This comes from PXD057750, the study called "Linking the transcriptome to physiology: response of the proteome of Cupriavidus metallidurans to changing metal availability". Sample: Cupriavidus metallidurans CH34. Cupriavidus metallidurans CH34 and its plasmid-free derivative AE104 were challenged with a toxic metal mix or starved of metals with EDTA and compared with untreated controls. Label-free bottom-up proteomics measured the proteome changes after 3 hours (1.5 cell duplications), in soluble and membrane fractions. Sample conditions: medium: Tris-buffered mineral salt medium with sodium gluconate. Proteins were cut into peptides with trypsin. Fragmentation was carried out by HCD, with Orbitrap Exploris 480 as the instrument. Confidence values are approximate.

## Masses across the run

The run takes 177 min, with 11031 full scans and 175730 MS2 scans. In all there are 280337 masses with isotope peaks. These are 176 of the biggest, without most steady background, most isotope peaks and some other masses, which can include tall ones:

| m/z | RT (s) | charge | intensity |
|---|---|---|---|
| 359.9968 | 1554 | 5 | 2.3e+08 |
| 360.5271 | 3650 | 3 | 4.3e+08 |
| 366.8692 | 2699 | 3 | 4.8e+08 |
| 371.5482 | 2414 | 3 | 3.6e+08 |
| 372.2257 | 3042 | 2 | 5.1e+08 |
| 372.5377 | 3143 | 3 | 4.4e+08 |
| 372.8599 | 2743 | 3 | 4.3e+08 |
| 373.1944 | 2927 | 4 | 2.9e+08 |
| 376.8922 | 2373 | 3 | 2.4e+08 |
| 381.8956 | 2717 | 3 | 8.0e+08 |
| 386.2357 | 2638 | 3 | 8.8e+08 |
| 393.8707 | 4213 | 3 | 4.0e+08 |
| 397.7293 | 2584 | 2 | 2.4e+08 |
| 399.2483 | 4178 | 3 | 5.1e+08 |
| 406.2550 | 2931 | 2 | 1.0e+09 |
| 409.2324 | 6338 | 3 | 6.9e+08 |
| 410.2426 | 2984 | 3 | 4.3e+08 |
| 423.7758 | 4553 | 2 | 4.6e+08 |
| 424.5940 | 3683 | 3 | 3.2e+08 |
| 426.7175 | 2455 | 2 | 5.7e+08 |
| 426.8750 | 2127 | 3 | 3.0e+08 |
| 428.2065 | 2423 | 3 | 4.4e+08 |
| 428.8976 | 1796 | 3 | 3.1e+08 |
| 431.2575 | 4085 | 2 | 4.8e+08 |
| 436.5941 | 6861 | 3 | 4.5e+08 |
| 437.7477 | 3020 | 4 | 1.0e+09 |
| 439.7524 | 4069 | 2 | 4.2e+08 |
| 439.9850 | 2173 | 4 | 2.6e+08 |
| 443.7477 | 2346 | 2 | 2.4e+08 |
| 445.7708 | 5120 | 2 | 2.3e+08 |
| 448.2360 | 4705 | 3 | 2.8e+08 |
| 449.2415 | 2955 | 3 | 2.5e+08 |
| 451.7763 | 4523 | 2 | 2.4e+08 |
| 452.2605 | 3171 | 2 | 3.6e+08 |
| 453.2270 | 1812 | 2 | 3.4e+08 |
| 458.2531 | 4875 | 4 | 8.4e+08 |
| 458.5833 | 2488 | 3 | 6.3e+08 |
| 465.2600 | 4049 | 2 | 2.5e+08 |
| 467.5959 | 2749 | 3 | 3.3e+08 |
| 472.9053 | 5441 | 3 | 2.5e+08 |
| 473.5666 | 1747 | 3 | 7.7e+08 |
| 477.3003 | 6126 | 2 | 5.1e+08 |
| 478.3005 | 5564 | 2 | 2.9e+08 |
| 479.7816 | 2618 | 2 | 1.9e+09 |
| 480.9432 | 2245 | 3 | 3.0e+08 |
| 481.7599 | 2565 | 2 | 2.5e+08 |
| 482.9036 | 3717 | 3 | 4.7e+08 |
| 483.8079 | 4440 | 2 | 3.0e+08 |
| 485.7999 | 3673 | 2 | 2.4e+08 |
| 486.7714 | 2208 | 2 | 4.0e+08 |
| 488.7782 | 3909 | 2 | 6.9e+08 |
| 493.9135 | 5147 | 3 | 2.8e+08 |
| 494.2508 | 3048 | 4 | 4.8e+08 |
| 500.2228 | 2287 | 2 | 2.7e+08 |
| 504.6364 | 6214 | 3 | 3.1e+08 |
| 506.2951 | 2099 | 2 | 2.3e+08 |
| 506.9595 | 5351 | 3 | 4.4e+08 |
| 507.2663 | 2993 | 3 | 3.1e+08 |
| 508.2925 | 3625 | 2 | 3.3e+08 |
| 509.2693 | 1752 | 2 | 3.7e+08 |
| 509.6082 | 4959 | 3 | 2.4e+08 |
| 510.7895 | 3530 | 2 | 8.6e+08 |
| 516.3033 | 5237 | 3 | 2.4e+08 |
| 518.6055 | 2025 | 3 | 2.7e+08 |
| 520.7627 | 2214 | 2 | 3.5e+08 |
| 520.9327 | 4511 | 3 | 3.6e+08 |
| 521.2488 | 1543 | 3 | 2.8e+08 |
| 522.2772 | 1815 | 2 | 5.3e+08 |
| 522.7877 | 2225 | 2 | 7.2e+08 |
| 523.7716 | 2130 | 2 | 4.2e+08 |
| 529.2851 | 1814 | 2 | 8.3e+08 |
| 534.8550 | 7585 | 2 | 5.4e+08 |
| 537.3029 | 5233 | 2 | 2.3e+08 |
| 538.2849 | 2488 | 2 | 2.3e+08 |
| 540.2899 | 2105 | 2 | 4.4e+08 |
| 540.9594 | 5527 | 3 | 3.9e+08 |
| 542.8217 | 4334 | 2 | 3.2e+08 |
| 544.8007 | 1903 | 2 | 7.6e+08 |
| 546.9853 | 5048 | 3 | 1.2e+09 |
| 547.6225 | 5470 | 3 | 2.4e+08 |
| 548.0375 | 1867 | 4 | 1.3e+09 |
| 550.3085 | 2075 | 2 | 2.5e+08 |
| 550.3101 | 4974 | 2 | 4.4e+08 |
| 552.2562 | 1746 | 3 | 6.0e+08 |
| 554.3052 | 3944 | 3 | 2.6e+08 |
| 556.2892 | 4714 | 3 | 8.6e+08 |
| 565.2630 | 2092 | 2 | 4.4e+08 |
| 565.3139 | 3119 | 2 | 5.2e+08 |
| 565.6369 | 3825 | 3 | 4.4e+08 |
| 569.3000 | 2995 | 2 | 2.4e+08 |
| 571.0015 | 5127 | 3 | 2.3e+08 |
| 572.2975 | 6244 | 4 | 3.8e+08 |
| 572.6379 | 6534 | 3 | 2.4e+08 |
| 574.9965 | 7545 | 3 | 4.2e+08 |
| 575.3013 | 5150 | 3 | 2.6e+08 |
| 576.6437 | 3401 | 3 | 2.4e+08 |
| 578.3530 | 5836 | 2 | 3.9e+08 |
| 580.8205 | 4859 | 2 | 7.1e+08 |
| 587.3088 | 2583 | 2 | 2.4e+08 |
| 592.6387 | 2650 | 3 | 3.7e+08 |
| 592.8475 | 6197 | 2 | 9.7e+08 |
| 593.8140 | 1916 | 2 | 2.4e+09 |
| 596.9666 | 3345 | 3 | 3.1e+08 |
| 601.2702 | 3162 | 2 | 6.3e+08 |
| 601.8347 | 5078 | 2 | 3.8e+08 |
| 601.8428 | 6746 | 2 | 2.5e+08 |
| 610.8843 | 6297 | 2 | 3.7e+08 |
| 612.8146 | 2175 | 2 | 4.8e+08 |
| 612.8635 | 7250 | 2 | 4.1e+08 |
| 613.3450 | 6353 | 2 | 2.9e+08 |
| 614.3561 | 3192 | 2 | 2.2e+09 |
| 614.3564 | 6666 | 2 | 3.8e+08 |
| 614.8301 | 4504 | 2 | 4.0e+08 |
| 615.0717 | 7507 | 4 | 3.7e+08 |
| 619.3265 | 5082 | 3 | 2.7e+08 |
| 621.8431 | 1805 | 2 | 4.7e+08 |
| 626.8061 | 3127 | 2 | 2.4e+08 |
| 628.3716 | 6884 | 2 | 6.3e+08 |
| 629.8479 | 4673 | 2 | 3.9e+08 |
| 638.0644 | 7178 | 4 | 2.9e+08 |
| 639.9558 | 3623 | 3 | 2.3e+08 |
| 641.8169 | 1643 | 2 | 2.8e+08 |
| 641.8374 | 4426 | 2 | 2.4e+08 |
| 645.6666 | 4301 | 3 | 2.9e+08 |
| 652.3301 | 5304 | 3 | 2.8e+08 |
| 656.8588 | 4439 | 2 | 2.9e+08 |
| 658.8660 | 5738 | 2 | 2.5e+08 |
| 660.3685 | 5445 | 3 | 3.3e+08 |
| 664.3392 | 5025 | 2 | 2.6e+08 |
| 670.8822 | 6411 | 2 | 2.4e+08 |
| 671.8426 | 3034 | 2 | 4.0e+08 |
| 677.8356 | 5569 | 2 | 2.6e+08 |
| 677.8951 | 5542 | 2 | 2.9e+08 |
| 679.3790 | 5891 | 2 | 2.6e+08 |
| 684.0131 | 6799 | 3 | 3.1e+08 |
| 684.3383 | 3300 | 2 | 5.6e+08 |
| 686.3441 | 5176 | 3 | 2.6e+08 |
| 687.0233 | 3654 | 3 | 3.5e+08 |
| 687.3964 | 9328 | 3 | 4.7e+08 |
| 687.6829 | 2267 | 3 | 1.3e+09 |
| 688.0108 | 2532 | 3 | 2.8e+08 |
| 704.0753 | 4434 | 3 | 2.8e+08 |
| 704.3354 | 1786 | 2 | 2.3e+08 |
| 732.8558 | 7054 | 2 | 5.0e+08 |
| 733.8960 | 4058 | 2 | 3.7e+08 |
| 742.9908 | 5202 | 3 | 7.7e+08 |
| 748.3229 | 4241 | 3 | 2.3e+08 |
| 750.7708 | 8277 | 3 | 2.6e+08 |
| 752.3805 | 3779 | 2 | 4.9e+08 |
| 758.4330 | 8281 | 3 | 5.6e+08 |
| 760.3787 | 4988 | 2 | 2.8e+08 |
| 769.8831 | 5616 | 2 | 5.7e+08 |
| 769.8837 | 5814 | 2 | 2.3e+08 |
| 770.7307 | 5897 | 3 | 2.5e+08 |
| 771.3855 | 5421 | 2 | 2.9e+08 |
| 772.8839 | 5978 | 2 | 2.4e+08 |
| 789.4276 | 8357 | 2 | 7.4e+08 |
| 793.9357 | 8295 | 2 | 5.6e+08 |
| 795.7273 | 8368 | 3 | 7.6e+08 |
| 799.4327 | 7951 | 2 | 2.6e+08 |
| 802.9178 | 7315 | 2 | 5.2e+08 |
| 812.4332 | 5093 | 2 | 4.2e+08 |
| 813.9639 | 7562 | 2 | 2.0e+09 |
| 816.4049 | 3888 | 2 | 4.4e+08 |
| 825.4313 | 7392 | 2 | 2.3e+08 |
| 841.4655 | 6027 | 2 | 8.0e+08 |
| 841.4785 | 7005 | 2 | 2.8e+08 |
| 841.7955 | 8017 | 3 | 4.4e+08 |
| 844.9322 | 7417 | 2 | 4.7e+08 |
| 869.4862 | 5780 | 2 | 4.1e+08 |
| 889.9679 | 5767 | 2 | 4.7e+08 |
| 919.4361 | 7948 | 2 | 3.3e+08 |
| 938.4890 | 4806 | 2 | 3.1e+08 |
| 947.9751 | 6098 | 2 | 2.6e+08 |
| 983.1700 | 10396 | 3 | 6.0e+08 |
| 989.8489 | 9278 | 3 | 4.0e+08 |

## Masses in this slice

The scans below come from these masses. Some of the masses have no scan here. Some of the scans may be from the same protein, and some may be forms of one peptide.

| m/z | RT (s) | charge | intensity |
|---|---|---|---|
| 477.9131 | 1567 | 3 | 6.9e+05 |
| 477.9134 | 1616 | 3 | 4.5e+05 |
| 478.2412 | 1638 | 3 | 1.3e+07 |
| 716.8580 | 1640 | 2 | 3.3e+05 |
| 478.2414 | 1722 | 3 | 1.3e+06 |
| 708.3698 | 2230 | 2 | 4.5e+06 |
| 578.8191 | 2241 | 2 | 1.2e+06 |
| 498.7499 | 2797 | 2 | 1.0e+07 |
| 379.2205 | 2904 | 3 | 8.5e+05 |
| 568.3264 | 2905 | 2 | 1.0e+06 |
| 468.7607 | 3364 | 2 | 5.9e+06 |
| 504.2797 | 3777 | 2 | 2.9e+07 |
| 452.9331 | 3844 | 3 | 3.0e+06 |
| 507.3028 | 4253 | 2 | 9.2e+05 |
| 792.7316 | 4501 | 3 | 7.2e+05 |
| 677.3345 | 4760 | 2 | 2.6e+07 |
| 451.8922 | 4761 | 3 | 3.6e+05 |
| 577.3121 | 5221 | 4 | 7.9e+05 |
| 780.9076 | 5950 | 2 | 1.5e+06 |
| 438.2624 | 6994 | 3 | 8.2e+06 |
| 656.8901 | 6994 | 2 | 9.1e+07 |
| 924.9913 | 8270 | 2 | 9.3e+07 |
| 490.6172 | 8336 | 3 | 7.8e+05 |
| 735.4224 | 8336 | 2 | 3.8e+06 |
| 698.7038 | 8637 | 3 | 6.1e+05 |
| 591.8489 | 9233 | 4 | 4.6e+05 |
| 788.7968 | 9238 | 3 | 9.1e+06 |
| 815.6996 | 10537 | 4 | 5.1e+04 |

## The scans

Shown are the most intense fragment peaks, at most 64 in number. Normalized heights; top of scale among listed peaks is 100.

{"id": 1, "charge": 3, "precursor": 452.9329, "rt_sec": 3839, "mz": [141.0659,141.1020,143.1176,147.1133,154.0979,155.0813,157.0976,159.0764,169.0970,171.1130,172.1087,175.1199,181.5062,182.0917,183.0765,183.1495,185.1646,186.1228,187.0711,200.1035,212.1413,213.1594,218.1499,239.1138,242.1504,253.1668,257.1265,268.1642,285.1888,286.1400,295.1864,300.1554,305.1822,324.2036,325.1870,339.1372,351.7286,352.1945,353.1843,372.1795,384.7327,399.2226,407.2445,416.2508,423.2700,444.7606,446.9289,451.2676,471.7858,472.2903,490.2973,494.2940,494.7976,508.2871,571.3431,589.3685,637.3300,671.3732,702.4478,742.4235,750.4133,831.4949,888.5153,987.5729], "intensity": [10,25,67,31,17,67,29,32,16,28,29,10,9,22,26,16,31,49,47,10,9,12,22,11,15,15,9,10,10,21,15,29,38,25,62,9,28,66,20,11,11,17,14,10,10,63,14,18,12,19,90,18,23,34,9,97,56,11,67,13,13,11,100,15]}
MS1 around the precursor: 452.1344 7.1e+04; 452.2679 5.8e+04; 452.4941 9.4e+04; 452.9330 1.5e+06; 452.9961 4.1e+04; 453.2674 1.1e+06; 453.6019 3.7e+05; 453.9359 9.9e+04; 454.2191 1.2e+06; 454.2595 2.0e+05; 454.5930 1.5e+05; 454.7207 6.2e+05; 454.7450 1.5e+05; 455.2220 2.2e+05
Potential peptides:
1. QAGLVGELVK[Carbamidomethyl]SAK, probability 0.90
Protein: Large ribosomal subunit protein uL15 (rplO, Q1LI56)
Peaks accounted for: y8 at 888.5153; y5 at 589.3685; y4 at 490.2973; y6 at 702.4478; int(GL-CO) at 143.1176; b4-H2O at 352.1945; y8 2+ at 444.7606; b7-H2O at 637.3300; int(GE) at 187.0711; y3 at 305.1822; b6-H2O at 508.2871; int(SA) at 159.0764; y1 at 147.1133; int(LV-CO) at 185.1646; a2 at 172.1087; int(VG) at 157.0976; int(GEL) at 300.1554; int(GL) at 171.1130; y6 2+ at 351.7286; b2-NH3 at 183.0765; b2-H2O at 182.0917; y2 at 218.1499; int(VGE) at 286.1400; b4-NH3 at 353.1843; y4-H2O at 472.2903; y9 2+ at 494.2940; b5-H2O at 451.2676; int(LVGE) at 399.2226; int(AGL) at 242.1504; y9 at 987.5729; y5 2+ at 295.1864; p-H2O 3+ at 446.9289; y7-H2O 2+ at 407.2445; b8-H2O at 750.4133; int(LV) at 213.1594; y7 at 831.4949; b3-H2O at 239.1138; int(SA-H2O) at 141.0659; b2 at 200.1035; y7 2+ at 416.2508; b3 at 257.1265

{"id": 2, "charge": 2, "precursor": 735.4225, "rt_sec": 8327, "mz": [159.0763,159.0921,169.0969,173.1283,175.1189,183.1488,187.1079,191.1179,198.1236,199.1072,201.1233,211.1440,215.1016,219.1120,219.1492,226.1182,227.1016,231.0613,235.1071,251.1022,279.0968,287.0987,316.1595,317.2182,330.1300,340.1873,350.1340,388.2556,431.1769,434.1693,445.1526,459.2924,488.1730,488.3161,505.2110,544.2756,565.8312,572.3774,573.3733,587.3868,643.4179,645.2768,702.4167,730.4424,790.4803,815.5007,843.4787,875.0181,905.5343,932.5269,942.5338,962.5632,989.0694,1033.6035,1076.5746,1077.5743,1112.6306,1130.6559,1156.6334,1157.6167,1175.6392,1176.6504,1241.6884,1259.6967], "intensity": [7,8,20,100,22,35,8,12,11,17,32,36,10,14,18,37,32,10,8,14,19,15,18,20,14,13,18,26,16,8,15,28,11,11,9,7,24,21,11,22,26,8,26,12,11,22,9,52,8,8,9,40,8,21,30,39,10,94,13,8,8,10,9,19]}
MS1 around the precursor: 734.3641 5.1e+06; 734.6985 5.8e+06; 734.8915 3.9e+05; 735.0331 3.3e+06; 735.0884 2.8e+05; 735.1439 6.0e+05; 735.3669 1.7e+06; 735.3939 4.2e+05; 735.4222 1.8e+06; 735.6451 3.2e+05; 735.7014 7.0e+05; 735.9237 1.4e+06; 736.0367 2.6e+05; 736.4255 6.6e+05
Potential peptides:
1. LPEPAFLDVVTLR, probability 0.99
Protein: 5-hydroxyisourate hydrolase (Rmet_0885, Q1LQ05)
Peaks accounted for: y10 at 1130.6559; y8 at 962.5632; b2 at 211.1440; a2 at 183.1488; y6 at 702.4167; y10 2+ at 565.8312; y7 at 815.5007; y5 at 587.3868; y1 at 175.1189; y9 at 1033.6035; y11 at 1259.6967; b3 at 340.1873; y4 at 488.3161; y11-H2O at 1241.6884; int(PAFLD) at 544.2756

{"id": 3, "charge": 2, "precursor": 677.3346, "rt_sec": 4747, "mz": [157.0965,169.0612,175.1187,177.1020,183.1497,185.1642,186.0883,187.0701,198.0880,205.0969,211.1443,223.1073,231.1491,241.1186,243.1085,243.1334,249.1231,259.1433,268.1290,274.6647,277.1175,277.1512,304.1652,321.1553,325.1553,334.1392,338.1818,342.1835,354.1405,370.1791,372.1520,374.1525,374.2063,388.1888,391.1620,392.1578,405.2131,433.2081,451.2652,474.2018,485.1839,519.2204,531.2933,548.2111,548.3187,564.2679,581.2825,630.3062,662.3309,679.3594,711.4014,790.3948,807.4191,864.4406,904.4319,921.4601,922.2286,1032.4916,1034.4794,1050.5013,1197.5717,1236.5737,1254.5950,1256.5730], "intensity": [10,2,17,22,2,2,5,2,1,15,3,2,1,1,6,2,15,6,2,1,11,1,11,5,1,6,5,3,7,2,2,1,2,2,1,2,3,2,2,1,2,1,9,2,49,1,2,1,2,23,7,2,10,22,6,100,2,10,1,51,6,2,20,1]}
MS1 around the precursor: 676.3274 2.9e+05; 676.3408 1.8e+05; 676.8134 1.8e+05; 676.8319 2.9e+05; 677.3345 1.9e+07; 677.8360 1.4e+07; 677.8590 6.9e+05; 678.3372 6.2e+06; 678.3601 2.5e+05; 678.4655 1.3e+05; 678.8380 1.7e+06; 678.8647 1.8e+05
Potential peptides:
1. VGFEGGQMPLYR, probability 0.99
Protein: Large ribosomal subunit protein uL15 (rplO, Q1LI56)
Peaks accounted for: y8 at 921.4601; y9 at 1050.5013; y4 at 548.3187; y5 at 679.3594; y7 at 864.4406; int(GF-CO) at 177.1020; y11 at 1254.5950; y1 at 175.1187; int(FE-CO) at 249.1231; int(GF) at 205.0969; int(FE) at 277.1175; b3 at 304.1652; y6 at 807.4191; b2 at 157.0965; y9-H2O at 1032.4916; y4-NH3 at 531.2933; int(GFE) at 334.1392; int(GGQ) at 243.1085; y10 at 1197.5717; y8-NH3 at 904.4319; int(GQ) at 186.0883; y2 at 338.1818; y2-NH3 at 321.1553; int(PL) at 211.1443; a4 at 405.2131; int(MPL) at 342.1835; y3 at 451.2652; int(PL-CO) at 183.1497; b4 at 433.2081; y6-NH3 at 790.3948; int(EG-H2O) at 169.0612; int(EG) at 187.0701; y11-H2O at 1236.5737; y5-NH3 at 662.3309; int(EGGQ) at 372.1520; int(PLY) at 374.2063; int(GFEG) at 391.1620

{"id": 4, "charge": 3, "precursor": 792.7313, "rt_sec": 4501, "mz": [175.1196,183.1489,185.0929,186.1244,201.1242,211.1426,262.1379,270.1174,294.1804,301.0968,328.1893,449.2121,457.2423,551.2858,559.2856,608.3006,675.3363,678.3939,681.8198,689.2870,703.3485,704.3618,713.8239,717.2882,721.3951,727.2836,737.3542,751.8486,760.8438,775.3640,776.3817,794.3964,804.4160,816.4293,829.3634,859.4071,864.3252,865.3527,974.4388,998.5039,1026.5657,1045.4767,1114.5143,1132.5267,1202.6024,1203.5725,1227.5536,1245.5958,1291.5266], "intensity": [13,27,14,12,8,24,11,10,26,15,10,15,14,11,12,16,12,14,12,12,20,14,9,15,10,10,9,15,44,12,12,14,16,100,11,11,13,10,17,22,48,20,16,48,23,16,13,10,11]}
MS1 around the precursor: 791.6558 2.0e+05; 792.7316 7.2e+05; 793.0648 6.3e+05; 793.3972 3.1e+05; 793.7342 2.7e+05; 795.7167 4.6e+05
Potential peptides: none found

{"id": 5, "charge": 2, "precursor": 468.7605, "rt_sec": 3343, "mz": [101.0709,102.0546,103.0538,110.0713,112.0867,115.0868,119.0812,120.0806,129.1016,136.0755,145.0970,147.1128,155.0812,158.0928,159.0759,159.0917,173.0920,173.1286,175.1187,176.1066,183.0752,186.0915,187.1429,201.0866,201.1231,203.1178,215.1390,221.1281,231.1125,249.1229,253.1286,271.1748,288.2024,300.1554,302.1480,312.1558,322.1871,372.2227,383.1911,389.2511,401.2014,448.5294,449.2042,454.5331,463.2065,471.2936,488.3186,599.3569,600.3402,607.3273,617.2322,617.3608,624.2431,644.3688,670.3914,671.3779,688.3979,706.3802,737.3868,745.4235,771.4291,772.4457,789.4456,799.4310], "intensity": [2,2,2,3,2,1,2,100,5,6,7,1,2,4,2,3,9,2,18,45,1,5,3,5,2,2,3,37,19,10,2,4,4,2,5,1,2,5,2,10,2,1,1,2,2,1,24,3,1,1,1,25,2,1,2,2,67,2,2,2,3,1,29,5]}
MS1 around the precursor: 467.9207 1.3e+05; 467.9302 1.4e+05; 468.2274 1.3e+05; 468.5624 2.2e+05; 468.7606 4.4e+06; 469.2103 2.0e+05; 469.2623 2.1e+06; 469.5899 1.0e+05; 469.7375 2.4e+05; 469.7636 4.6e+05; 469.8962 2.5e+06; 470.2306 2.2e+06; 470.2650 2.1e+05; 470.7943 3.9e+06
Potential peptides:
1. FTAEVTLR, probability 0.99
Protein: Large ribosomal subunit protein uL15 (rplO, Q1LI56)
Peaks accounted for: immonium F at 120.0806; y6 at 688.3979; a2 at 221.1281; y7 at 789.4456; y5 at 617.3608; y4 at 488.3186; b2-H2O at 231.1125; y1 at 175.1187; b2 at 249.1229; y3 at 389.2511; int(TA) at 173.0920; int(TA-CO) at 145.0970; int(AE) at 201.0866; b3-H2O at 302.1480; y3-NH3 at 372.2227; y2 at 288.2024; y2-NH3 at 271.1748; y1-NH3 at 158.0928; y7-H2O at 771.4291; int(TL) at 215.1390; int(TL-CO) at 187.1429; int(VT) at 201.1231; int(VT-CO) at 173.1286; int(TAEV) at 401.2014; immonium E at 102.0546; int(TA-H2O) at 155.0812; y6-H2O at 670.3914; y6-NH3 at 671.3779; int(AEV) at 300.1554; immonium R-NH3 at 112.0867; y5-NH3 at 600.3402; int(AE-H2O) at 183.0752; y4-NH3 at 471.2936; b4 at 449.2042

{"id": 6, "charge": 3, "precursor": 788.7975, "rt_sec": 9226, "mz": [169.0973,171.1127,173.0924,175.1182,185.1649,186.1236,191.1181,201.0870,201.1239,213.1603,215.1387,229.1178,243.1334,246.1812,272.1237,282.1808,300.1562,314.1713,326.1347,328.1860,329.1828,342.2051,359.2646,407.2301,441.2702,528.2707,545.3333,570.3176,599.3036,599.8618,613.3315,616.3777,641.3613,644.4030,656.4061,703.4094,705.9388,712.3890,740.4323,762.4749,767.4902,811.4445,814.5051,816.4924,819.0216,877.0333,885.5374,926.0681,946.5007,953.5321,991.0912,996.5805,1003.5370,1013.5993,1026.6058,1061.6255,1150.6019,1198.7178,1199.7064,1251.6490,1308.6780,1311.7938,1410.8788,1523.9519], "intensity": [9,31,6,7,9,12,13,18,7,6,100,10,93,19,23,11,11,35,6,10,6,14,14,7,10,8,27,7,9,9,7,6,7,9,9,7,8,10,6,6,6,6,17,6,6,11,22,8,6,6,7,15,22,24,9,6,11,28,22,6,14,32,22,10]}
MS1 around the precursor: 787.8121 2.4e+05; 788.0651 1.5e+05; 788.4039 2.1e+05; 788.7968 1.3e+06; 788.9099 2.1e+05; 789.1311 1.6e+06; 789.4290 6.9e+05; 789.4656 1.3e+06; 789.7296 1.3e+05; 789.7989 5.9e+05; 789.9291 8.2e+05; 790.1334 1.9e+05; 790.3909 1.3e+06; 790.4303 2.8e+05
Potential peptides:
1. LEAAEVDLLVLK[Carbamidomethyl]QAGLVGELVK, probability 0.90
Protein: Large ribosomal subunit protein uL15 (rplO, Q1LI56)
Peaks accounted for: a2 at 215.1387; b2 at 243.1334; b3 at 314.1713; y12 at 1311.7938; int(GL) at 171.1127; y11 at 1198.7178; y5 at 545.3333; y10 at 1013.5993; int(EAA) at 272.1237; y13 at 1410.8788; y9 at 885.5374; y2 at 246.1812; int(EA) at 201.0870; y8 at 814.5051; y10-NH3 at 996.5805; y3 at 359.2646; int(DLL) at 342.2051; int(AEV) at 300.1562; int(VDLL) at 441.2702; int(VDL) at 328.1860; y14 at 1523.9519; int(EV) at 229.1178; y6 at 644.4030; int(LV-CO) at 185.1649; y12 2+ at 656.4061; y11 2+ at 599.8618; y17 2+ at 926.0681; y13 2+ at 705.9388; int(EV-CO) at 201.1239; int(EA-CO) at 173.0924; int(LV) at 213.1603; y15 2+ at 819.0216; b13 2+ at 740.4323; y20 2+ at 1061.6255; y14 2+ at 762.4749

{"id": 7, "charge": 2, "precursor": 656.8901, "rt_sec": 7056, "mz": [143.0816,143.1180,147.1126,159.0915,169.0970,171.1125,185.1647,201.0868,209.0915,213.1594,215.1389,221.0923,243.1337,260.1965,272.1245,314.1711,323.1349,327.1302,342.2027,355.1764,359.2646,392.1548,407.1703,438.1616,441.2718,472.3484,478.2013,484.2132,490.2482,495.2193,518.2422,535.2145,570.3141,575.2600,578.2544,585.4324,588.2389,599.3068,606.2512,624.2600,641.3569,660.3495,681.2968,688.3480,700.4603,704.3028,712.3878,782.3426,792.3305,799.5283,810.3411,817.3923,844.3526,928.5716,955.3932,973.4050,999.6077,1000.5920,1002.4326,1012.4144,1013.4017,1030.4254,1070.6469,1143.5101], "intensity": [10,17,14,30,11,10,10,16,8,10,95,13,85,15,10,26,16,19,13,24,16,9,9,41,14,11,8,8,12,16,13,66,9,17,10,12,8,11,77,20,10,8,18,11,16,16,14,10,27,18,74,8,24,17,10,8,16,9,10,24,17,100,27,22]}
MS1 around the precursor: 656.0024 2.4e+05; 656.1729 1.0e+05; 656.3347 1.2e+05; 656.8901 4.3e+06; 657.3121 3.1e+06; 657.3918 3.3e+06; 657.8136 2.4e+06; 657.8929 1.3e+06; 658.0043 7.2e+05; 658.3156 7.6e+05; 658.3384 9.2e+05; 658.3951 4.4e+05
Relative to scan 6, the neutral mass is about 1051.61 Da lighter. The peaks in common include that scan's b2 and b3. Moved by the same mass: that scan's y11 to 147.1126 (y1 here), y12 to 260.1965 (y2 here), y13 to 359.2646 (y3 here), y14 to 472.3484 (y4 here).
Potential peptides:
1. LEAAEVDLLVLK, probability 0.99
Protein: Large ribosomal subunit protein uL15 (rplO, Q1LI56)
Peaks accounted for: a2 at 215.1389; b2 at 243.1337; y10 at 1070.6469; b3 at 314.1711; y7 at 799.5283; y8 at 928.5716; y6 at 700.4603; y3 at 359.2646; y9 at 999.6077; y2 at 260.1965; y1 at 147.1126; int(VDLL) at 441.2718; int(DLL) at 342.2027; y5 at 585.4324; y4 at 472.3484; int(EAA) at 272.1245

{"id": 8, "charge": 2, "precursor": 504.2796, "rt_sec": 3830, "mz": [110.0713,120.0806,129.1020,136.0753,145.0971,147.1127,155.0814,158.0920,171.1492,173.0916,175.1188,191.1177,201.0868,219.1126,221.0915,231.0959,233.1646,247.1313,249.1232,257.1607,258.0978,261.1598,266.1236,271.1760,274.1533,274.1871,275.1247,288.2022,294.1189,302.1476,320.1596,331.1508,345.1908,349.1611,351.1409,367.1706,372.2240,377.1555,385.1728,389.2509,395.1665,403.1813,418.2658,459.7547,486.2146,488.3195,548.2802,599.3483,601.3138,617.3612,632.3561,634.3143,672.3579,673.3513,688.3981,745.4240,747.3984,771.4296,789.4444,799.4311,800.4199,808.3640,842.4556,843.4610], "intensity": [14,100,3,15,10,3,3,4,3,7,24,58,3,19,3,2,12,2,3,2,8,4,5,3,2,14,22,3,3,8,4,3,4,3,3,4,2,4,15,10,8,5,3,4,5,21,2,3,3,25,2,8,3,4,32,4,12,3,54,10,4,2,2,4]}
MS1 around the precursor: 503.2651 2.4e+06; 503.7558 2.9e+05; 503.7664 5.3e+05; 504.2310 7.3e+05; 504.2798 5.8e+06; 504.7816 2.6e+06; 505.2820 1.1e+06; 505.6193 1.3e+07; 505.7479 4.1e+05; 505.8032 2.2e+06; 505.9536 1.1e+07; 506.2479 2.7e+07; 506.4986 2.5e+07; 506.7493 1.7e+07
Compared with scan 5, this peptide measures about 71.04 Da heavier. The peaks in common include that scan's y1, y2, y3, y4, y5, y6 and y7. Shifted by that mass: scan 5's b2 to 320.1596 (b3 here).
Potential peptides:
1. AFTAEVTLR, probability 0.99
Protein: Large ribosomal subunit protein uL15 (rplO, Q1LI56)
Peaks accounted for: immonium F at 120.0806; a2 at 191.1177; y7 at 789.4444; y6 at 688.3981; y5 at 617.3612; y1 at 175.1188; y4 at 488.3195; b2 at 219.1126; y3 at 389.2509; int(TA-CO) at 145.0971; b3-H2O at 302.1476; int(TA) at 173.0916; b3 at 320.1596; y8-H2O 2+ at 459.7547; y1-NH3 at 158.0920; y2 at 288.2022; int(AE) at 201.0868; int(TA-H2O) at 155.0814; y7-H2O at 771.4296; int(FT) at 249.1232; y5-H2O at 599.3483; y2-NH3 at 271.1760; y3-NH3 at 372.2240

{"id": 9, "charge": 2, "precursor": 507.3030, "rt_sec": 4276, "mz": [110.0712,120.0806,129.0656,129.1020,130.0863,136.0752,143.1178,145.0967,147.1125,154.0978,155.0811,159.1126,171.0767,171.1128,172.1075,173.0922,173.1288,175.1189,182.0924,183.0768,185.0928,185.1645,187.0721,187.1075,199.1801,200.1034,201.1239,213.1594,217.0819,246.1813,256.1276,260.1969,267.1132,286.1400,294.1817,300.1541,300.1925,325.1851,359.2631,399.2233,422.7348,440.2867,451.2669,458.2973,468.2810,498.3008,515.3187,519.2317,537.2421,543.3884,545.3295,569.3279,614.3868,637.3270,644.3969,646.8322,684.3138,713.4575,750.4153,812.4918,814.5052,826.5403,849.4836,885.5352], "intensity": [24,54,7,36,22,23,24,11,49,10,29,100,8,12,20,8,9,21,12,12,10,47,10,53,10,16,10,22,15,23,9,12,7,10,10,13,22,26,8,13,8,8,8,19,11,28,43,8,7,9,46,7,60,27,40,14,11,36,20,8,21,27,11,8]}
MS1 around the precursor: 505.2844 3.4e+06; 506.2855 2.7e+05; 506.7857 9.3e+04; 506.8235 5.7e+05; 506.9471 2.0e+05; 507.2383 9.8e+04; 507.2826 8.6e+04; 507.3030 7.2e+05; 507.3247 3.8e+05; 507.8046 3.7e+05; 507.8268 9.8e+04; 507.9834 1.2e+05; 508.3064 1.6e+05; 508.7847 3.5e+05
Against scan 1, this peptide measures about 343.19 Da lighter. Shared peaks include scan 1's b2 and y1. Shifted by that mass: scan 1's y5 to 246.1813 (y2 here), y6 to 359.2631 (y3 here), y8 to 545.3295 (y5 here), y9 to 644.3969 (y6 here).
Potential peptides:
1. QAGLVGELVK, probability 0.99
Protein: Large ribosomal subunit protein uL15 (rplO, Q1LI56)
Peaks accounted for: y1 at 147.1125; y5 at 545.3295; y6 at 644.3969; y1-H2O at 129.1020; p-H2O 2+ at 498.3008; b7-H2O at 637.3270; y2 at 246.1813; y1-NH3 at 130.0863; y8 at 814.5052; b8-H2O at 750.4153; a2 at 172.1075; b2 at 200.1034; int(LVGE) at 399.2233; int(GEL) at 300.1541; b2-NH3 at 183.0768; b2-H2O at 182.0924; b9-H2O at 849.4836; int(VGE) at 286.1400; b5-H2O at 451.2669; y9 at 885.5352; y3 at 359.2631
Likely co-fragmented peptide: SVIVVGPTLK, charge 2, m/z 506.82; its peaks: b2 at 187.1075; y2 at 260.1969; b3 at 300.1925; y4 at 458.2973; y5 at 515.3187; y6 at 614.3868; y7 at 713.4575; y8 at 826.5403

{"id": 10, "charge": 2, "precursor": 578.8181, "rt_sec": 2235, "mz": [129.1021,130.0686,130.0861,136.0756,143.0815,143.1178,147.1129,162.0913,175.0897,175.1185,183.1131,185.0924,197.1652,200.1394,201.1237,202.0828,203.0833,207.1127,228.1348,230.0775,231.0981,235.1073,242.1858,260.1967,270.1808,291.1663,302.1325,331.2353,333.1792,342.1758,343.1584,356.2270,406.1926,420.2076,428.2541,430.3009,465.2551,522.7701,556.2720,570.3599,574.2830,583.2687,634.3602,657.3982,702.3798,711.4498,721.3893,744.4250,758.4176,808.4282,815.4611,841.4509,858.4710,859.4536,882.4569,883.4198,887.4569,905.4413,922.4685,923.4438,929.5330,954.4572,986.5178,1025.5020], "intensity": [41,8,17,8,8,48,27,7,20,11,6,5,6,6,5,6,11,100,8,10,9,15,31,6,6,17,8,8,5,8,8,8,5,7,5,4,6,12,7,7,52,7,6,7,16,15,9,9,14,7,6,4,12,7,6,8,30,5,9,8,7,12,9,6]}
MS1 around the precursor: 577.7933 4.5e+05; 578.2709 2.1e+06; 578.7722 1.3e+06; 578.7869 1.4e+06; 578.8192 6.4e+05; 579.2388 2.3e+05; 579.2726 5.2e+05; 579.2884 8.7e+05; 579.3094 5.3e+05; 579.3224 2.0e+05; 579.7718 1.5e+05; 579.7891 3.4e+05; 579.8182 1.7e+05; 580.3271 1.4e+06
Potential peptides:
1. LNNLKPADGSK, probability 0.99
Protein: Large ribosomal subunit protein uL15 (rplO, Q1LI56)
Peaks accounted for: y6 at 574.2830; y1-H2O at 129.1021; y1 at 147.1129; y3 at 291.1663; y1-NH3 at 130.0861; y7 at 702.3798; b2 at 228.1348; b3 at 342.1758; int(NLK) at 356.2270; y6-H2O at 556.2720; y8 at 815.4611; a2 at 200.1394; y9 2+ at 465.2551; y4 at 406.1926

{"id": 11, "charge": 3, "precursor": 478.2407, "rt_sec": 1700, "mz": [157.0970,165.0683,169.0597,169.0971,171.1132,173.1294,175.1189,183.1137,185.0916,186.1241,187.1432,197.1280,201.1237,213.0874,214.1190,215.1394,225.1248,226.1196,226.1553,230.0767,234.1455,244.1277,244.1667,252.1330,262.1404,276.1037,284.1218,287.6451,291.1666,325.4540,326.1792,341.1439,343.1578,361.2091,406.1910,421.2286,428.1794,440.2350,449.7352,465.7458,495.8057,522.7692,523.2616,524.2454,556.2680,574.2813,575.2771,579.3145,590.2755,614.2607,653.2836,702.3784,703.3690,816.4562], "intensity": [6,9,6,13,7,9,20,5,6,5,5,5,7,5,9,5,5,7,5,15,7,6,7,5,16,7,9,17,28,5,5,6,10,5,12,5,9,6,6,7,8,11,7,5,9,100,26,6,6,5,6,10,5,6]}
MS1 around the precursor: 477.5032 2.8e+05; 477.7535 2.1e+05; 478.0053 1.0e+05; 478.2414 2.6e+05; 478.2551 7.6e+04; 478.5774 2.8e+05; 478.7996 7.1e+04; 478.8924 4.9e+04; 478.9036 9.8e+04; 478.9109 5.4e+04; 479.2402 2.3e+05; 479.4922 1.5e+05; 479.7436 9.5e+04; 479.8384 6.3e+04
Relative to scan 10, the neutral mass is about 276.08 Da heavier. Recurring here: that scan's y3, y4, y6 and y7.
Potential peptides:
1. M[Oxidation]QLNN[Deamidated]LKPADGSK, probability 0.75
2. M[Oxidation]QLN[Deamidated]NLKPADGSK, probability 0.20
Protein: Large ribosomal subunit protein uL15 (rplO, Q1LI56)
Peaks accounted for, taking the likeliest candidate: y6 at 574.2813; y3 at 291.1666; y6 2+ at 287.6451; y4 at 406.1910; y10 2+ at 522.7692; y7 at 702.3784; int(PADGS) at 428.1794; y6-H2O at 556.2680; int(PAD) at 284.1218; b2 at 276.1037; y2 at 234.1455; y9 2+ at 465.7458; y11 2+ at 579.3145; int(PADG) at 341.1439

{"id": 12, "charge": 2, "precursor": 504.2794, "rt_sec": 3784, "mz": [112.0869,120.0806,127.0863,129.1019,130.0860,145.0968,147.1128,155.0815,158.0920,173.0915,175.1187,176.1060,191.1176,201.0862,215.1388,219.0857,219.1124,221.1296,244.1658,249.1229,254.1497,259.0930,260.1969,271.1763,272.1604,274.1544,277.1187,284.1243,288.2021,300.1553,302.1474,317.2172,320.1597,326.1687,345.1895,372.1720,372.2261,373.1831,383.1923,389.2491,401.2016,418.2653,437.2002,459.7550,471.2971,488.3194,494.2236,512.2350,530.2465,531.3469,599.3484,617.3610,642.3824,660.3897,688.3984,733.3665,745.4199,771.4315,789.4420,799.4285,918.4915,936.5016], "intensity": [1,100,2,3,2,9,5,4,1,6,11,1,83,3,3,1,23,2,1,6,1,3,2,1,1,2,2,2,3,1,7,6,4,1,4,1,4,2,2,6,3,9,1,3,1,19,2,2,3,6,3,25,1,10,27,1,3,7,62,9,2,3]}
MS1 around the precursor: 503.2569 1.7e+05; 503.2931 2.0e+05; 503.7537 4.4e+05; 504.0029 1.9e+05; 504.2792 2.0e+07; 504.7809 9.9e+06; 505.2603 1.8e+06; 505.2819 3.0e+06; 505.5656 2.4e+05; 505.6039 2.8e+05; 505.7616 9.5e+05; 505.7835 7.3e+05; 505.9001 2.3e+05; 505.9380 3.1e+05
The same precursor as scan 8. Recurring here: that scan's b3, y1, y2, y3, y4, y5, y6 and y7.
Potential peptides:
1. AFTAEVTLR, probability 0.99
Protein: Large ribosomal subunit protein uL15 (rplO, Q1LI56)
Peaks accounted for: immonium F at 120.0806; a2 at 191.1176; y7 at 789.4420; y6 at 688.3984; y5 at 617.3610; b2 at 219.1124; y4 at 488.3194; y1 at 175.1187; int(TA-CO) at 145.0968; y7-H2O at 771.4315; b3-H2O at 302.1474; y3 at 389.2491; int(TA) at 173.0915; int(FT) at 249.1229; b3 at 320.1597; int(TA-H2O) at 155.0815; y3-NH3 at 372.2261; y5-H2O at 599.3484; int(TAEV) at 401.2016; y8-H2O 2+ at 459.7550; y2 at 288.2021; int(TL) at 215.1388; int(AE) at 201.0862; int(FT-CO) at 221.1296; b4-H2O at 373.1831; y2-NH3 at 271.1763; y1-NH3 at 158.0920; immonium R-NH3 at 112.0869; int(AEV) at 300.1553
Likely co-fragmented peptide: AFEEITGIK, charge 2, m/z 504.27; its peaks: y1 at 147.1128; y2 at 260.1969; y3 at 317.2172; y4 at 418.2653; y5 at 531.3469; y6 at 660.3897; y8 at 936.5016

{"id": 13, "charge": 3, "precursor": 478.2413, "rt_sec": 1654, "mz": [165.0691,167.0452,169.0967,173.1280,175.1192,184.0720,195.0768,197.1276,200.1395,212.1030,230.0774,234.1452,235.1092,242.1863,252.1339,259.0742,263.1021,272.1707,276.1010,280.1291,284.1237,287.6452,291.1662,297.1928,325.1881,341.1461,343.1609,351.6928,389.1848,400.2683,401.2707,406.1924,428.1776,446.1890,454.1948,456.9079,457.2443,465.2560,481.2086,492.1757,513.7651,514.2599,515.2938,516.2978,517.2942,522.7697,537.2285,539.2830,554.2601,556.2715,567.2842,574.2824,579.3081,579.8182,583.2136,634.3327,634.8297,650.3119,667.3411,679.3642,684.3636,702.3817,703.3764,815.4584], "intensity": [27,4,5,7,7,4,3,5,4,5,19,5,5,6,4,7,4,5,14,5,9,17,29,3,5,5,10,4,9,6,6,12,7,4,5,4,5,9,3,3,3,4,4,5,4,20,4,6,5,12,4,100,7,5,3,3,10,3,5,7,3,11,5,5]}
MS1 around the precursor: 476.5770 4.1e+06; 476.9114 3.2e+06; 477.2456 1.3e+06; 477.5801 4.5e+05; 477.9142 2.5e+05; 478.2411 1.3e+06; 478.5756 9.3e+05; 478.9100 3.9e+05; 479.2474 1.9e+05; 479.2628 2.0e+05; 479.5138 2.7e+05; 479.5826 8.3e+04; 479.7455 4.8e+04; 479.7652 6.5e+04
Compared with scan 10, the neutral mass is about 276.08 Da heavier. The peaks in common include scan 10's y3, y4, y6, y7, y8 and y9 2+.
Potential peptides:
1. M[Oxidation]QLN[Deamidated]NLKPADGSK, probability 0.90
2. M[Oxidation]QLNN[Deamidated]LKPADGSK, probability 0.10
Protein: Large ribosomal subunit protein uL15 (rplO, Q1LI56)
Peaks accounted for, taking the likeliest candidate: y6 at 574.2824; y3 at 291.1662; y10 2+ at 522.7697; int(N[Deamidated]N) at 230.0774; y6 2+ at 287.6452; b2 at 276.1010; y4 at 406.1924; y6-H2O at 556.2715; y7 at 702.3817; y12-NH3 2+ at 634.8297; int(LN[Deamidated]N) at 343.1609; b3 at 389.1848; y9 2+ at 465.2560; int(PAD) at 284.1237; int(PADGS) at 428.1776; b2-NH3 at 259.0742; y11 2+ at 579.3081; int(LK) at 242.1863; int(PA) at 169.0967; y8 at 815.4584; int(PADG) at 341.1461; b3-CH4SO at 325.1881; b6-CH4SO at 667.3411; y2 at 234.1452; b2-CH4SO at 212.1030; p-CH4SO 3+ isotope at 457.2443; b5-CH4SO at 554.2601; b9 2+ at 514.2599; p-CH4SO 3+ at 456.9079; y7 2+ at 351.6928; y10-H2O 2+ at 513.7651; y12-H2O 2+ at 634.3327; int(KPA) at 297.1928; y7-H2O at 684.3636

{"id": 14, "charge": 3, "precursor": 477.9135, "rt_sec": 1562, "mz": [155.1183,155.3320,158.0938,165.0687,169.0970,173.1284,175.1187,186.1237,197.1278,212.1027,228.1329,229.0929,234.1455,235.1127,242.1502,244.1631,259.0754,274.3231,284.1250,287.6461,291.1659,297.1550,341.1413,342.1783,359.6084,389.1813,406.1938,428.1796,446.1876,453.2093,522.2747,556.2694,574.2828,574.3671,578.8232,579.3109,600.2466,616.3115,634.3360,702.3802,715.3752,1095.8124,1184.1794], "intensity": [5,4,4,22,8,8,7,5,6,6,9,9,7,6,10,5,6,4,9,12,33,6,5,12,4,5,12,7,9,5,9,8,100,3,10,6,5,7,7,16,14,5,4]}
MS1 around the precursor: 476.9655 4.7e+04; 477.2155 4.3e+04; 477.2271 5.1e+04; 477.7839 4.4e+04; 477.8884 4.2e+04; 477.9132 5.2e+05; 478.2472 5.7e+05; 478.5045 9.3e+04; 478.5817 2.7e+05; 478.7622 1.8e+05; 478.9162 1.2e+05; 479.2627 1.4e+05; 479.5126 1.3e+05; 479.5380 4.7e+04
Compared with scan 13, this peptide measures about 0.98 Da lighter. The peaks in common include that scan's b3, y2, y3, y4, y6, y6 2+ and y7. Shifted by that mass, divided by the ion's charge: that scan's y10 2+ to 522.2747, y11 2+ to 578.8232.
Potential peptides:
1. M[Oxidation]QLNNLKPADGSK, probability 0.99
Protein: Large ribosomal subunit protein uL15 (rplO, Q1LI56)
Peaks accounted for: y6 at 574.2828; y3 at 291.1659; y7 at 702.3802; int(LNN) at 342.1783; y4 at 406.1938; y6 2+ at 287.6461; int(QL) at 242.1502; y11 2+ at 578.8232; int(NN) at 229.0929; int(PAD) at 284.1250; y10 2+ at 522.2747; int(LN) at 228.1329; y6-H2O at 556.2694; int(PA) at 169.0970; y12-NH3 2+ at 634.3360; int(PADGS) at 428.1796; y2 at 234.1455; b2-NH3 at 259.0754; b2-CH4SO at 212.1027; b5-NH3 at 600.2466; b3 at 389.1813

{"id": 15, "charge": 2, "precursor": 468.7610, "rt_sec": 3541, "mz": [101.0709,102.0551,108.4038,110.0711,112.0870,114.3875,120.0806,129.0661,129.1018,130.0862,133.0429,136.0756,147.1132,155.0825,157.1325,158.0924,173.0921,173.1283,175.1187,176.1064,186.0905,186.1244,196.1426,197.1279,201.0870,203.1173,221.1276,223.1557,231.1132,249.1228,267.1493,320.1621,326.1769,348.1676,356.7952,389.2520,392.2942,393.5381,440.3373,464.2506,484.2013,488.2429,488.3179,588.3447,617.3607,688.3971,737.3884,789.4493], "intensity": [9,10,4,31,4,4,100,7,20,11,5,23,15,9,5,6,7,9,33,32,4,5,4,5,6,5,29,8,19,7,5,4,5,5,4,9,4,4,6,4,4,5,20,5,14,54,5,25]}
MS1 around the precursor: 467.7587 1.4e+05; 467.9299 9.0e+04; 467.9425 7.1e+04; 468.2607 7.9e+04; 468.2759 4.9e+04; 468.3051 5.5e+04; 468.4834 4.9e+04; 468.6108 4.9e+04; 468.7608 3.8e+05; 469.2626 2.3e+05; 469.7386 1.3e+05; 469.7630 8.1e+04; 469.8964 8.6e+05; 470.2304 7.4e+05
The same precursor as scan 5, but 3 min later. Recurring here: scan 5's b2, y1, y3, y4, y5, y6 and y7.
Potential peptides:
1. FTAEVTLR, probability 0.99
Protein: Large ribosomal subunit protein uL15 (rplO, Q1LI56)
Peaks accounted for: immonium F at 120.0806; y6 at 688.3971; y1 at 175.1187; a2 at 221.1276; y7 at 789.4493; y4 at 488.3179; b2-H2O at 231.1132; y5 at 617.3607; immonium E at 102.0551; y3 at 389.2520; int(TA-H2O) at 155.0825; b2 at 249.1228; int(TA) at 173.0921; y1-NH3 at 158.0924; int(AE) at 201.0870; b3 at 320.1621; immonium R-NH3 at 112.0870

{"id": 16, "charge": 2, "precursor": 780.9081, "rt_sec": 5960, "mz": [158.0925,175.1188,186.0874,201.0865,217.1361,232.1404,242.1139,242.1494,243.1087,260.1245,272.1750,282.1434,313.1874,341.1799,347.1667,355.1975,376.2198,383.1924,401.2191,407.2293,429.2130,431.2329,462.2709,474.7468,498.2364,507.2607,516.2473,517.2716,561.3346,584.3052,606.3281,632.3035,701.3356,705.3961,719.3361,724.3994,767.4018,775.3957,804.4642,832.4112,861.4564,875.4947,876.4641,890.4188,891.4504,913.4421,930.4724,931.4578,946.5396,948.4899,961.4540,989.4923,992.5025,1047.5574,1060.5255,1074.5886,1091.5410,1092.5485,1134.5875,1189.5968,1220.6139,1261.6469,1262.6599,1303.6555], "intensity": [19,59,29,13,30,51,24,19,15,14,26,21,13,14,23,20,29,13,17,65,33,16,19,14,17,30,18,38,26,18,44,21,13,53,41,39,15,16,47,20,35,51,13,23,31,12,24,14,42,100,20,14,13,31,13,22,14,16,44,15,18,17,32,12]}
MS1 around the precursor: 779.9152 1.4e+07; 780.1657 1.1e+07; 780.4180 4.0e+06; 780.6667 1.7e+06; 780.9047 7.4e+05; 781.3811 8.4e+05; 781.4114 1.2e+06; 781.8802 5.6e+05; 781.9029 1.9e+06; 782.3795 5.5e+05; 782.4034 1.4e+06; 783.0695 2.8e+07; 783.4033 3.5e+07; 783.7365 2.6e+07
Potential peptides: none found

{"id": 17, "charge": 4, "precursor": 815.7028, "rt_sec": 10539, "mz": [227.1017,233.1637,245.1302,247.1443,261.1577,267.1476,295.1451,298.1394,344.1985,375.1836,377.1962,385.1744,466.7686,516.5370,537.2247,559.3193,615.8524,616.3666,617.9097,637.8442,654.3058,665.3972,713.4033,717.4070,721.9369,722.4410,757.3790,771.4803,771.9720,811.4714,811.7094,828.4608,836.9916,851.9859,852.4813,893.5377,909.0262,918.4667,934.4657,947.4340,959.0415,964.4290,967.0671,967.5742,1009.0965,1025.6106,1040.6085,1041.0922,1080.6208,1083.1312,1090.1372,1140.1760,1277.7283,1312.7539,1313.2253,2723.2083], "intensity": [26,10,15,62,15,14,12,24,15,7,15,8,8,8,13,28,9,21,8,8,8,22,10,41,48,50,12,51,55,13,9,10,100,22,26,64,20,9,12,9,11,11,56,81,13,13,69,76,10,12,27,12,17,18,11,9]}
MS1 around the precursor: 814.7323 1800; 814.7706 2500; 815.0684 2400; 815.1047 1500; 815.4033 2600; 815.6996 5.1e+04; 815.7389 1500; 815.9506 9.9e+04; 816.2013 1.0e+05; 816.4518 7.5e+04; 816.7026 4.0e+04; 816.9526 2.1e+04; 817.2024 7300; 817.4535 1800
Potential peptides:
1. VFYPEASSTVVFFIMVIVLMLRPAGLFGR, probability 0.90
Protein: ABC-type transporter, permease component (livH5, Q1LHI7)
Peaks accounted for: y15 2+ at 836.9916; y17 2+ isotope at 967.5742; y18 2+ at 1040.6085; y16 2+ at 893.5377; b2 at 247.1443; y17 2+ at 967.0671; y14 2+ at 771.4803; y13 2+ isotope at 722.4410; y13 2+ at 721.9369; y7 at 717.4070; y10 2+ at 559.3193; y19 2+ at 1090.1372; int(PE) at 227.1017; int(PEA) at 298.1394; y12 2+ at 665.3972; y24 2+ at 1312.7539; int(FI) at 261.1577; int(IMV) at 344.1985; int(IM) at 245.1302; int(FF-CO) at 267.1476; int(FF) at 295.1451; b9-H2O at 964.4290; y26 4+ at 713.4033; int(FI-CO) at 233.1637; y11 2+ at 615.8524; int(PEAS) at 385.1744

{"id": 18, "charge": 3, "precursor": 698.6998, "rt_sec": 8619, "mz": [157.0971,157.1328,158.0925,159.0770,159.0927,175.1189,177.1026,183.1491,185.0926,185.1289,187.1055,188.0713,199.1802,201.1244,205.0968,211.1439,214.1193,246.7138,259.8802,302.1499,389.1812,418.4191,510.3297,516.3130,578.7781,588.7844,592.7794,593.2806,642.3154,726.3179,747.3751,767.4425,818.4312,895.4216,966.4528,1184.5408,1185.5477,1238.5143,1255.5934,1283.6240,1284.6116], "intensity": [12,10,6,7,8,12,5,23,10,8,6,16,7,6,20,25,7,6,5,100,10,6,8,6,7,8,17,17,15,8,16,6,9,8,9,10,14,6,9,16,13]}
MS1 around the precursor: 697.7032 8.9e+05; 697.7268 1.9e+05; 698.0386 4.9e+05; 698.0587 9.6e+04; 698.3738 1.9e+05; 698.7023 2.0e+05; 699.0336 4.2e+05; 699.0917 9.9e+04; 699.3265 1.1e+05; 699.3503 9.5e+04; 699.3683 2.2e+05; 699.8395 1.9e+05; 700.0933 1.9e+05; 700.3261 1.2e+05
Potential peptides:
1. FGIADTAAHYHVPLLVSPW, probability 0.90
Protein: 5-hydroxyisourate hydrolase (Rmet_0885, Q1LQ05)
Peaks accounted for: y2 at 302.1499; int(PL) at 211.1439; int(PL-CO) at 183.1491; b2 at 205.0968; b11 2+ isotope at 593.2806; b11 2+ at 592.7794; b12 at 1283.6240; b8 at 747.3751; b12 2+ at 642.3154; int(SP-CO) at 157.0971; int(IA-CO) at 157.1328; int(SP) at 185.0926; y3 at 389.1812; b11 at 1184.5408; immonium W at 159.0927; int(PLLVS) at 510.3297; int(IA) at 185.1289; a2 at 177.1026

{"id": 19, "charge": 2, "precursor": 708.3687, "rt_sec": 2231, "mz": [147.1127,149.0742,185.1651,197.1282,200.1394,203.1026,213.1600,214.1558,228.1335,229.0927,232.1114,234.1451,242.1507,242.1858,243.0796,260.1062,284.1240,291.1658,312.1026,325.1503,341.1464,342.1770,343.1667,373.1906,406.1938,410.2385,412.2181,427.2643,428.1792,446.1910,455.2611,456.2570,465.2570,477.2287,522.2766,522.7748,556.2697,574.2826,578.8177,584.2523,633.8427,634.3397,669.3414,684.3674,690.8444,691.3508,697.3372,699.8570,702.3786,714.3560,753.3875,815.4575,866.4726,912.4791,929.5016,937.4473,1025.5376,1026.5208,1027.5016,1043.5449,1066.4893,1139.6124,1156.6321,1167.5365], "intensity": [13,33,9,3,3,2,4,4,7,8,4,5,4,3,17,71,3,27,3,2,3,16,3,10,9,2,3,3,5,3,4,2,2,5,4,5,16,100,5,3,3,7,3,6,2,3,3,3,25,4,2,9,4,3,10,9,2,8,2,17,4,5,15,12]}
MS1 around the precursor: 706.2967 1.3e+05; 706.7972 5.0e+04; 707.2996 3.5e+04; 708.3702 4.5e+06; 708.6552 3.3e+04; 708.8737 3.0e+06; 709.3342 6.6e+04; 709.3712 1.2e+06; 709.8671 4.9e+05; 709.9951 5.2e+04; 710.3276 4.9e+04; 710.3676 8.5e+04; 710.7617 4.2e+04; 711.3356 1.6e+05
Against scan 14, the neutral mass is about 16.00 Da lighter. The peaks in common include that scan's y2, y3, y4, y6, y7, y10 2+ and y11 2+. Moved by the same mass: scan 14's b3 to 373.1906.
Potential peptides:
1. MQLNNLKPADGSK, probability 0.99
Protein: Large ribosomal subunit protein uL15 (rplO, Q1LI56)
Peaks accounted for: y6 at 574.2826; b2 at 260.1062; y3 at 291.1658; y7 at 702.3786; b2-NH3 at 243.0796; y10 at 1043.5449; int(LNN) at 342.1770; y6-H2O at 556.2697; y11 at 1156.6321; y1 at 147.1127; y9 at 929.5016; b3 at 373.1906; y8 at 815.4575; y4 at 406.1938; y10-NH3 at 1026.5208; int(NN) at 229.0927; y12-NH3 2+ at 634.3397; int(LN) at 228.1335; y7-H2O at 684.3674; int(PADGS) at 428.1792; y11 2+ at 578.8177; y11-NH3 at 1139.6124; y5 at 477.2287; y10 2+ isotope at 522.7748; y2 at 234.1451; int(LNNL) at 455.2611; y10 2+ at 522.2766; int(QL) at 242.1507; int(QL-CO) at 214.1558; a2 at 232.1114; b6 at 714.3560; int(KPAD) at 412.2181; b5-NH3 at 584.2523; y9-NH3 at 912.4791; int(PAD) at 284.1240; y12-H2O 2+ at 633.8427; int(PADG) at 341.1464; b6-NH3 at 697.3372; p-NH3 2+ at 699.8570; int(LK) at 242.1858; int(LN-CO) at 200.1394; y9 2+ at 465.2570; y10-H2O at 1025.5376; y9-H2O 2+ at 456.2570

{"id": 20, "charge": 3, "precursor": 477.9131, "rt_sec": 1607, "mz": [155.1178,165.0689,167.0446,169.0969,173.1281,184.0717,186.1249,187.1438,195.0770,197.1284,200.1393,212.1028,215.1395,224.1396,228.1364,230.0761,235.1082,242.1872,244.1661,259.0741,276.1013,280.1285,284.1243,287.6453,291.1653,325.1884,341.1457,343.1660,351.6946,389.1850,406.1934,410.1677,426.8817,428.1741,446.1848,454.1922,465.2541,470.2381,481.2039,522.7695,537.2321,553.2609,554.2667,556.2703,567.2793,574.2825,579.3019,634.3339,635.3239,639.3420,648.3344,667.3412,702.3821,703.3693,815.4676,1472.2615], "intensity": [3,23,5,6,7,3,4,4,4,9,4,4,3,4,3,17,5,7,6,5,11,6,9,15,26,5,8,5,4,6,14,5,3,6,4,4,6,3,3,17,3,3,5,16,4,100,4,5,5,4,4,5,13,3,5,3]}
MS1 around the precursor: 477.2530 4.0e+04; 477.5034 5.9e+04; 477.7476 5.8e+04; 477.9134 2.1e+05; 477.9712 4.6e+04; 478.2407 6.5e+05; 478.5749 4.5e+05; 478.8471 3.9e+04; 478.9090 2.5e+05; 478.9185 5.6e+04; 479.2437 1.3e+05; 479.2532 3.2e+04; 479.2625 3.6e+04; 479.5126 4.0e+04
The same precursor as scan 14. The peaks in common include that scan's b3, y3, y4, y6, y6 2+ and y7.
Potential peptides:
1. M[Oxidation]QLNNLKPADGSK, probability 0.99
Protein: Large ribosomal subunit protein uL15 (rplO, Q1LI56)
Peaks accounted for: y6 at 574.2825; y3 at 291.1653; y6-H2O at 556.2703; y6 2+ at 287.6453; y4 at 406.1934; y7 at 702.3821; b2 at 276.1013; int(PAD) at 284.1243; int(PADG) at 341.1457; int(LK) at 242.1872; int(PA) at 169.0969; b3 at 389.1850; y9 2+ at 465.2541; y12-NH3 2+ at 634.3339; b3-CH4SO at 325.1884; b2-NH3 at 259.0741; y8 at 815.4676; b2-CH4SO at 212.1028; y7 2+ at 351.6946; int(LN-CO) at 200.1393; int(QLNN) at 470.2381; int(LN) at 228.1364

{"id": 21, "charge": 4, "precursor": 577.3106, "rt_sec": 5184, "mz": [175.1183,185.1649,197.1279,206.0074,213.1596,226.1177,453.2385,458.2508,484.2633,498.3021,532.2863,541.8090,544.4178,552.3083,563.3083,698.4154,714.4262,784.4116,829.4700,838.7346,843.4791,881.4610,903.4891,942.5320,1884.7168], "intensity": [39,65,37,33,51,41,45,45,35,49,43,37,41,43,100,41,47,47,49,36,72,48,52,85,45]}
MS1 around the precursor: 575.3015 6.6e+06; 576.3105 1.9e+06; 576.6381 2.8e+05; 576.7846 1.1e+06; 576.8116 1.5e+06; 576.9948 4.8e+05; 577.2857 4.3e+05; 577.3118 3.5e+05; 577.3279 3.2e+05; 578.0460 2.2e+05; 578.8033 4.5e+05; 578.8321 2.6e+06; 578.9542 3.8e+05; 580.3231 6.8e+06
Potential peptides:
1. LTTHVLDTAAGTPGAAMSITLHK, probability 0.90
Protein: 5-hydroxyisourate hydrolase (Rmet_0885, Q1LQ05)
Peaks accounted for: y11 2+ at 563.3083; y4 at 498.3021; y7 at 829.4700; b8 at 881.4610; b4 at 453.2385; b5 at 552.3083; y6 at 698.4154; int(PGA) at 226.1177; b2-H2O at 197.1279

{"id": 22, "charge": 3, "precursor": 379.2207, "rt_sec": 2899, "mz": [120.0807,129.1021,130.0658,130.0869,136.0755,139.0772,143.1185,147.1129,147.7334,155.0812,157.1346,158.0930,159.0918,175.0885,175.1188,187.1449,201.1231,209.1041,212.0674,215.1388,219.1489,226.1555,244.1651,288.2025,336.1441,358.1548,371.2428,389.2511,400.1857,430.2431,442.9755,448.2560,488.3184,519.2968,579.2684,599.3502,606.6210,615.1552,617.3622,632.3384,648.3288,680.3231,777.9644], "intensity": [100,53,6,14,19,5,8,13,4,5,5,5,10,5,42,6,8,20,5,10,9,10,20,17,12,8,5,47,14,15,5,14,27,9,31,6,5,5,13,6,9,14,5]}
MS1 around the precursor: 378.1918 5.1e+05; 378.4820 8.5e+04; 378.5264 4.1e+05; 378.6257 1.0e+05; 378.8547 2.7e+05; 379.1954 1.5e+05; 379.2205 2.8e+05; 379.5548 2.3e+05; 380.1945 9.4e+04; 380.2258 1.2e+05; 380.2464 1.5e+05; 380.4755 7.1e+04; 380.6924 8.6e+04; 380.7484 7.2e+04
Compared with scan 8, the neutral mass is about 128.10 Da heavier. Shared peaks include scan 8's y1, y2, y3, y4 and y5. Moved by the same mass: scan 8's b3 to 448.2560 (b4 here).
Potential peptides:
1. KAFTAEVTLR, probability 0.99
Protein: Large ribosomal subunit protein uL15 (rplO, Q1LI56)
Peaks accounted for: immonium F at 120.0807; y3 at 389.2511; y1 at 175.1188; y4 at 488.3184; y2 at 288.2025; b4-H2O at 430.2431; b4 at 448.2560; y5 at 617.3622; int(TL) at 215.1388; b5 at 519.2968; b6 at 648.3288; int(VT) at 201.1231; y5-H2O at 599.3502; int(TL-CO) at 187.1449; y1-NH3 at 158.0930; y3-H2O at 371.2428

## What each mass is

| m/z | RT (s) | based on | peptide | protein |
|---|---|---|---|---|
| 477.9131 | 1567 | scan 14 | M[Oxidation]QLNNLKPADGSK | rplO |
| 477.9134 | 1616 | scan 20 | M[Oxidation]QLNNLKPADGSK | rplO |
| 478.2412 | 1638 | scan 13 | M[Oxidation]QLN[Deamidated]NLKPADGSK (site uncertain) | rplO |
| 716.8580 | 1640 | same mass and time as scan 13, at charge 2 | M[Oxidation]QLN[Deamidated]NLKPADGSK (site uncertain) | rplO |
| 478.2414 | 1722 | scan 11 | M[Oxidation]QLNN[Deamidated]LKPADGSK (site uncertain) | rplO |
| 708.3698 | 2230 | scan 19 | MQLNNLKPADGSK | rplO |
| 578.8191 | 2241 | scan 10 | LNNLKPADGSK | rplO |
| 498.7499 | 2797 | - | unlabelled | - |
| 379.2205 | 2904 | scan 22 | KAFTAEVTLR | rplO |
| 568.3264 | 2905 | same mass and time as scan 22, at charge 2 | KAFTAEVTLR | rplO |
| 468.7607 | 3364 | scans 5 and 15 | FTAEVTLR | rplO |
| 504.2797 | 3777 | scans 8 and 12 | AFTAEVTLR | rplO |
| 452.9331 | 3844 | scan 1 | QAGLVGELVK[Carbamidomethyl]SAK | rplO |
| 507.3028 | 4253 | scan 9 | QAGLVGELVK | rplO |
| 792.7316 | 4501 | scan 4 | unlabelled | - |
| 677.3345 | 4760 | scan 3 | VGFEGGQMPLYR | rplO |
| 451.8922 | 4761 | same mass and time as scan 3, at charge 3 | VGFEGGQMPLYR | rplO |
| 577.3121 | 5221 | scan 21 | LTTHVLDTAAGTPGAAMSITLHK | 5-hydroxyisourate hydrolase (Q1LQ05) |
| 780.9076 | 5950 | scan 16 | unlabelled | - |
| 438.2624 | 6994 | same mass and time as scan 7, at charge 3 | LEAAEVDLLVLK | rplO |
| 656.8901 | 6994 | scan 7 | LEAAEVDLLVLK | rplO |
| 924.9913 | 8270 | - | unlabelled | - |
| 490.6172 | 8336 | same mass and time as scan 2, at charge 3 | LPEPAFLDVVTLR | 5-hydroxyisourate hydrolase (Q1LQ05) |
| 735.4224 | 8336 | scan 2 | LPEPAFLDVVTLR | 5-hydroxyisourate hydrolase (Q1LQ05) |
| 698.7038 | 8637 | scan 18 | FGIADTAAHYHVPLLVSPW | 5-hydroxyisourate hydrolase (Q1LQ05) |
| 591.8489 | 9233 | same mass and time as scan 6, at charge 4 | LEAAEVDLLVLK[Carbamidomethyl]QAGLVGELVK | rplO |
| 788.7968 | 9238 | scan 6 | LEAAEVDLLVLK[Carbamidomethyl]QAGLVGELVK | rplO |
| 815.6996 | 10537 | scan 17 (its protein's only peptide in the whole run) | VFYPEASSTVVFFIMVIVLMLRPAGLFGR | livH5 (rests on one peptide) |

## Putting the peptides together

- Scans 1, 3, 5, 6, 7, 8, 9, 10, 11, 12, 13, 14, 15, 19, 20 and 22: 10 peptides of Large ribosomal subunit protein uL15 (rplO, Q1LI56). These scans cover residues 1-13, 48-59, 71-80 and 85-109 of its 144 residues.
- Scans 2, 18 and 21: 3 peptides of 5-hydroxyisourate hydrolase (Rmet_0885, Q1LQ05). These scans cover residues 4-26 and 78-109 of its 117 residues.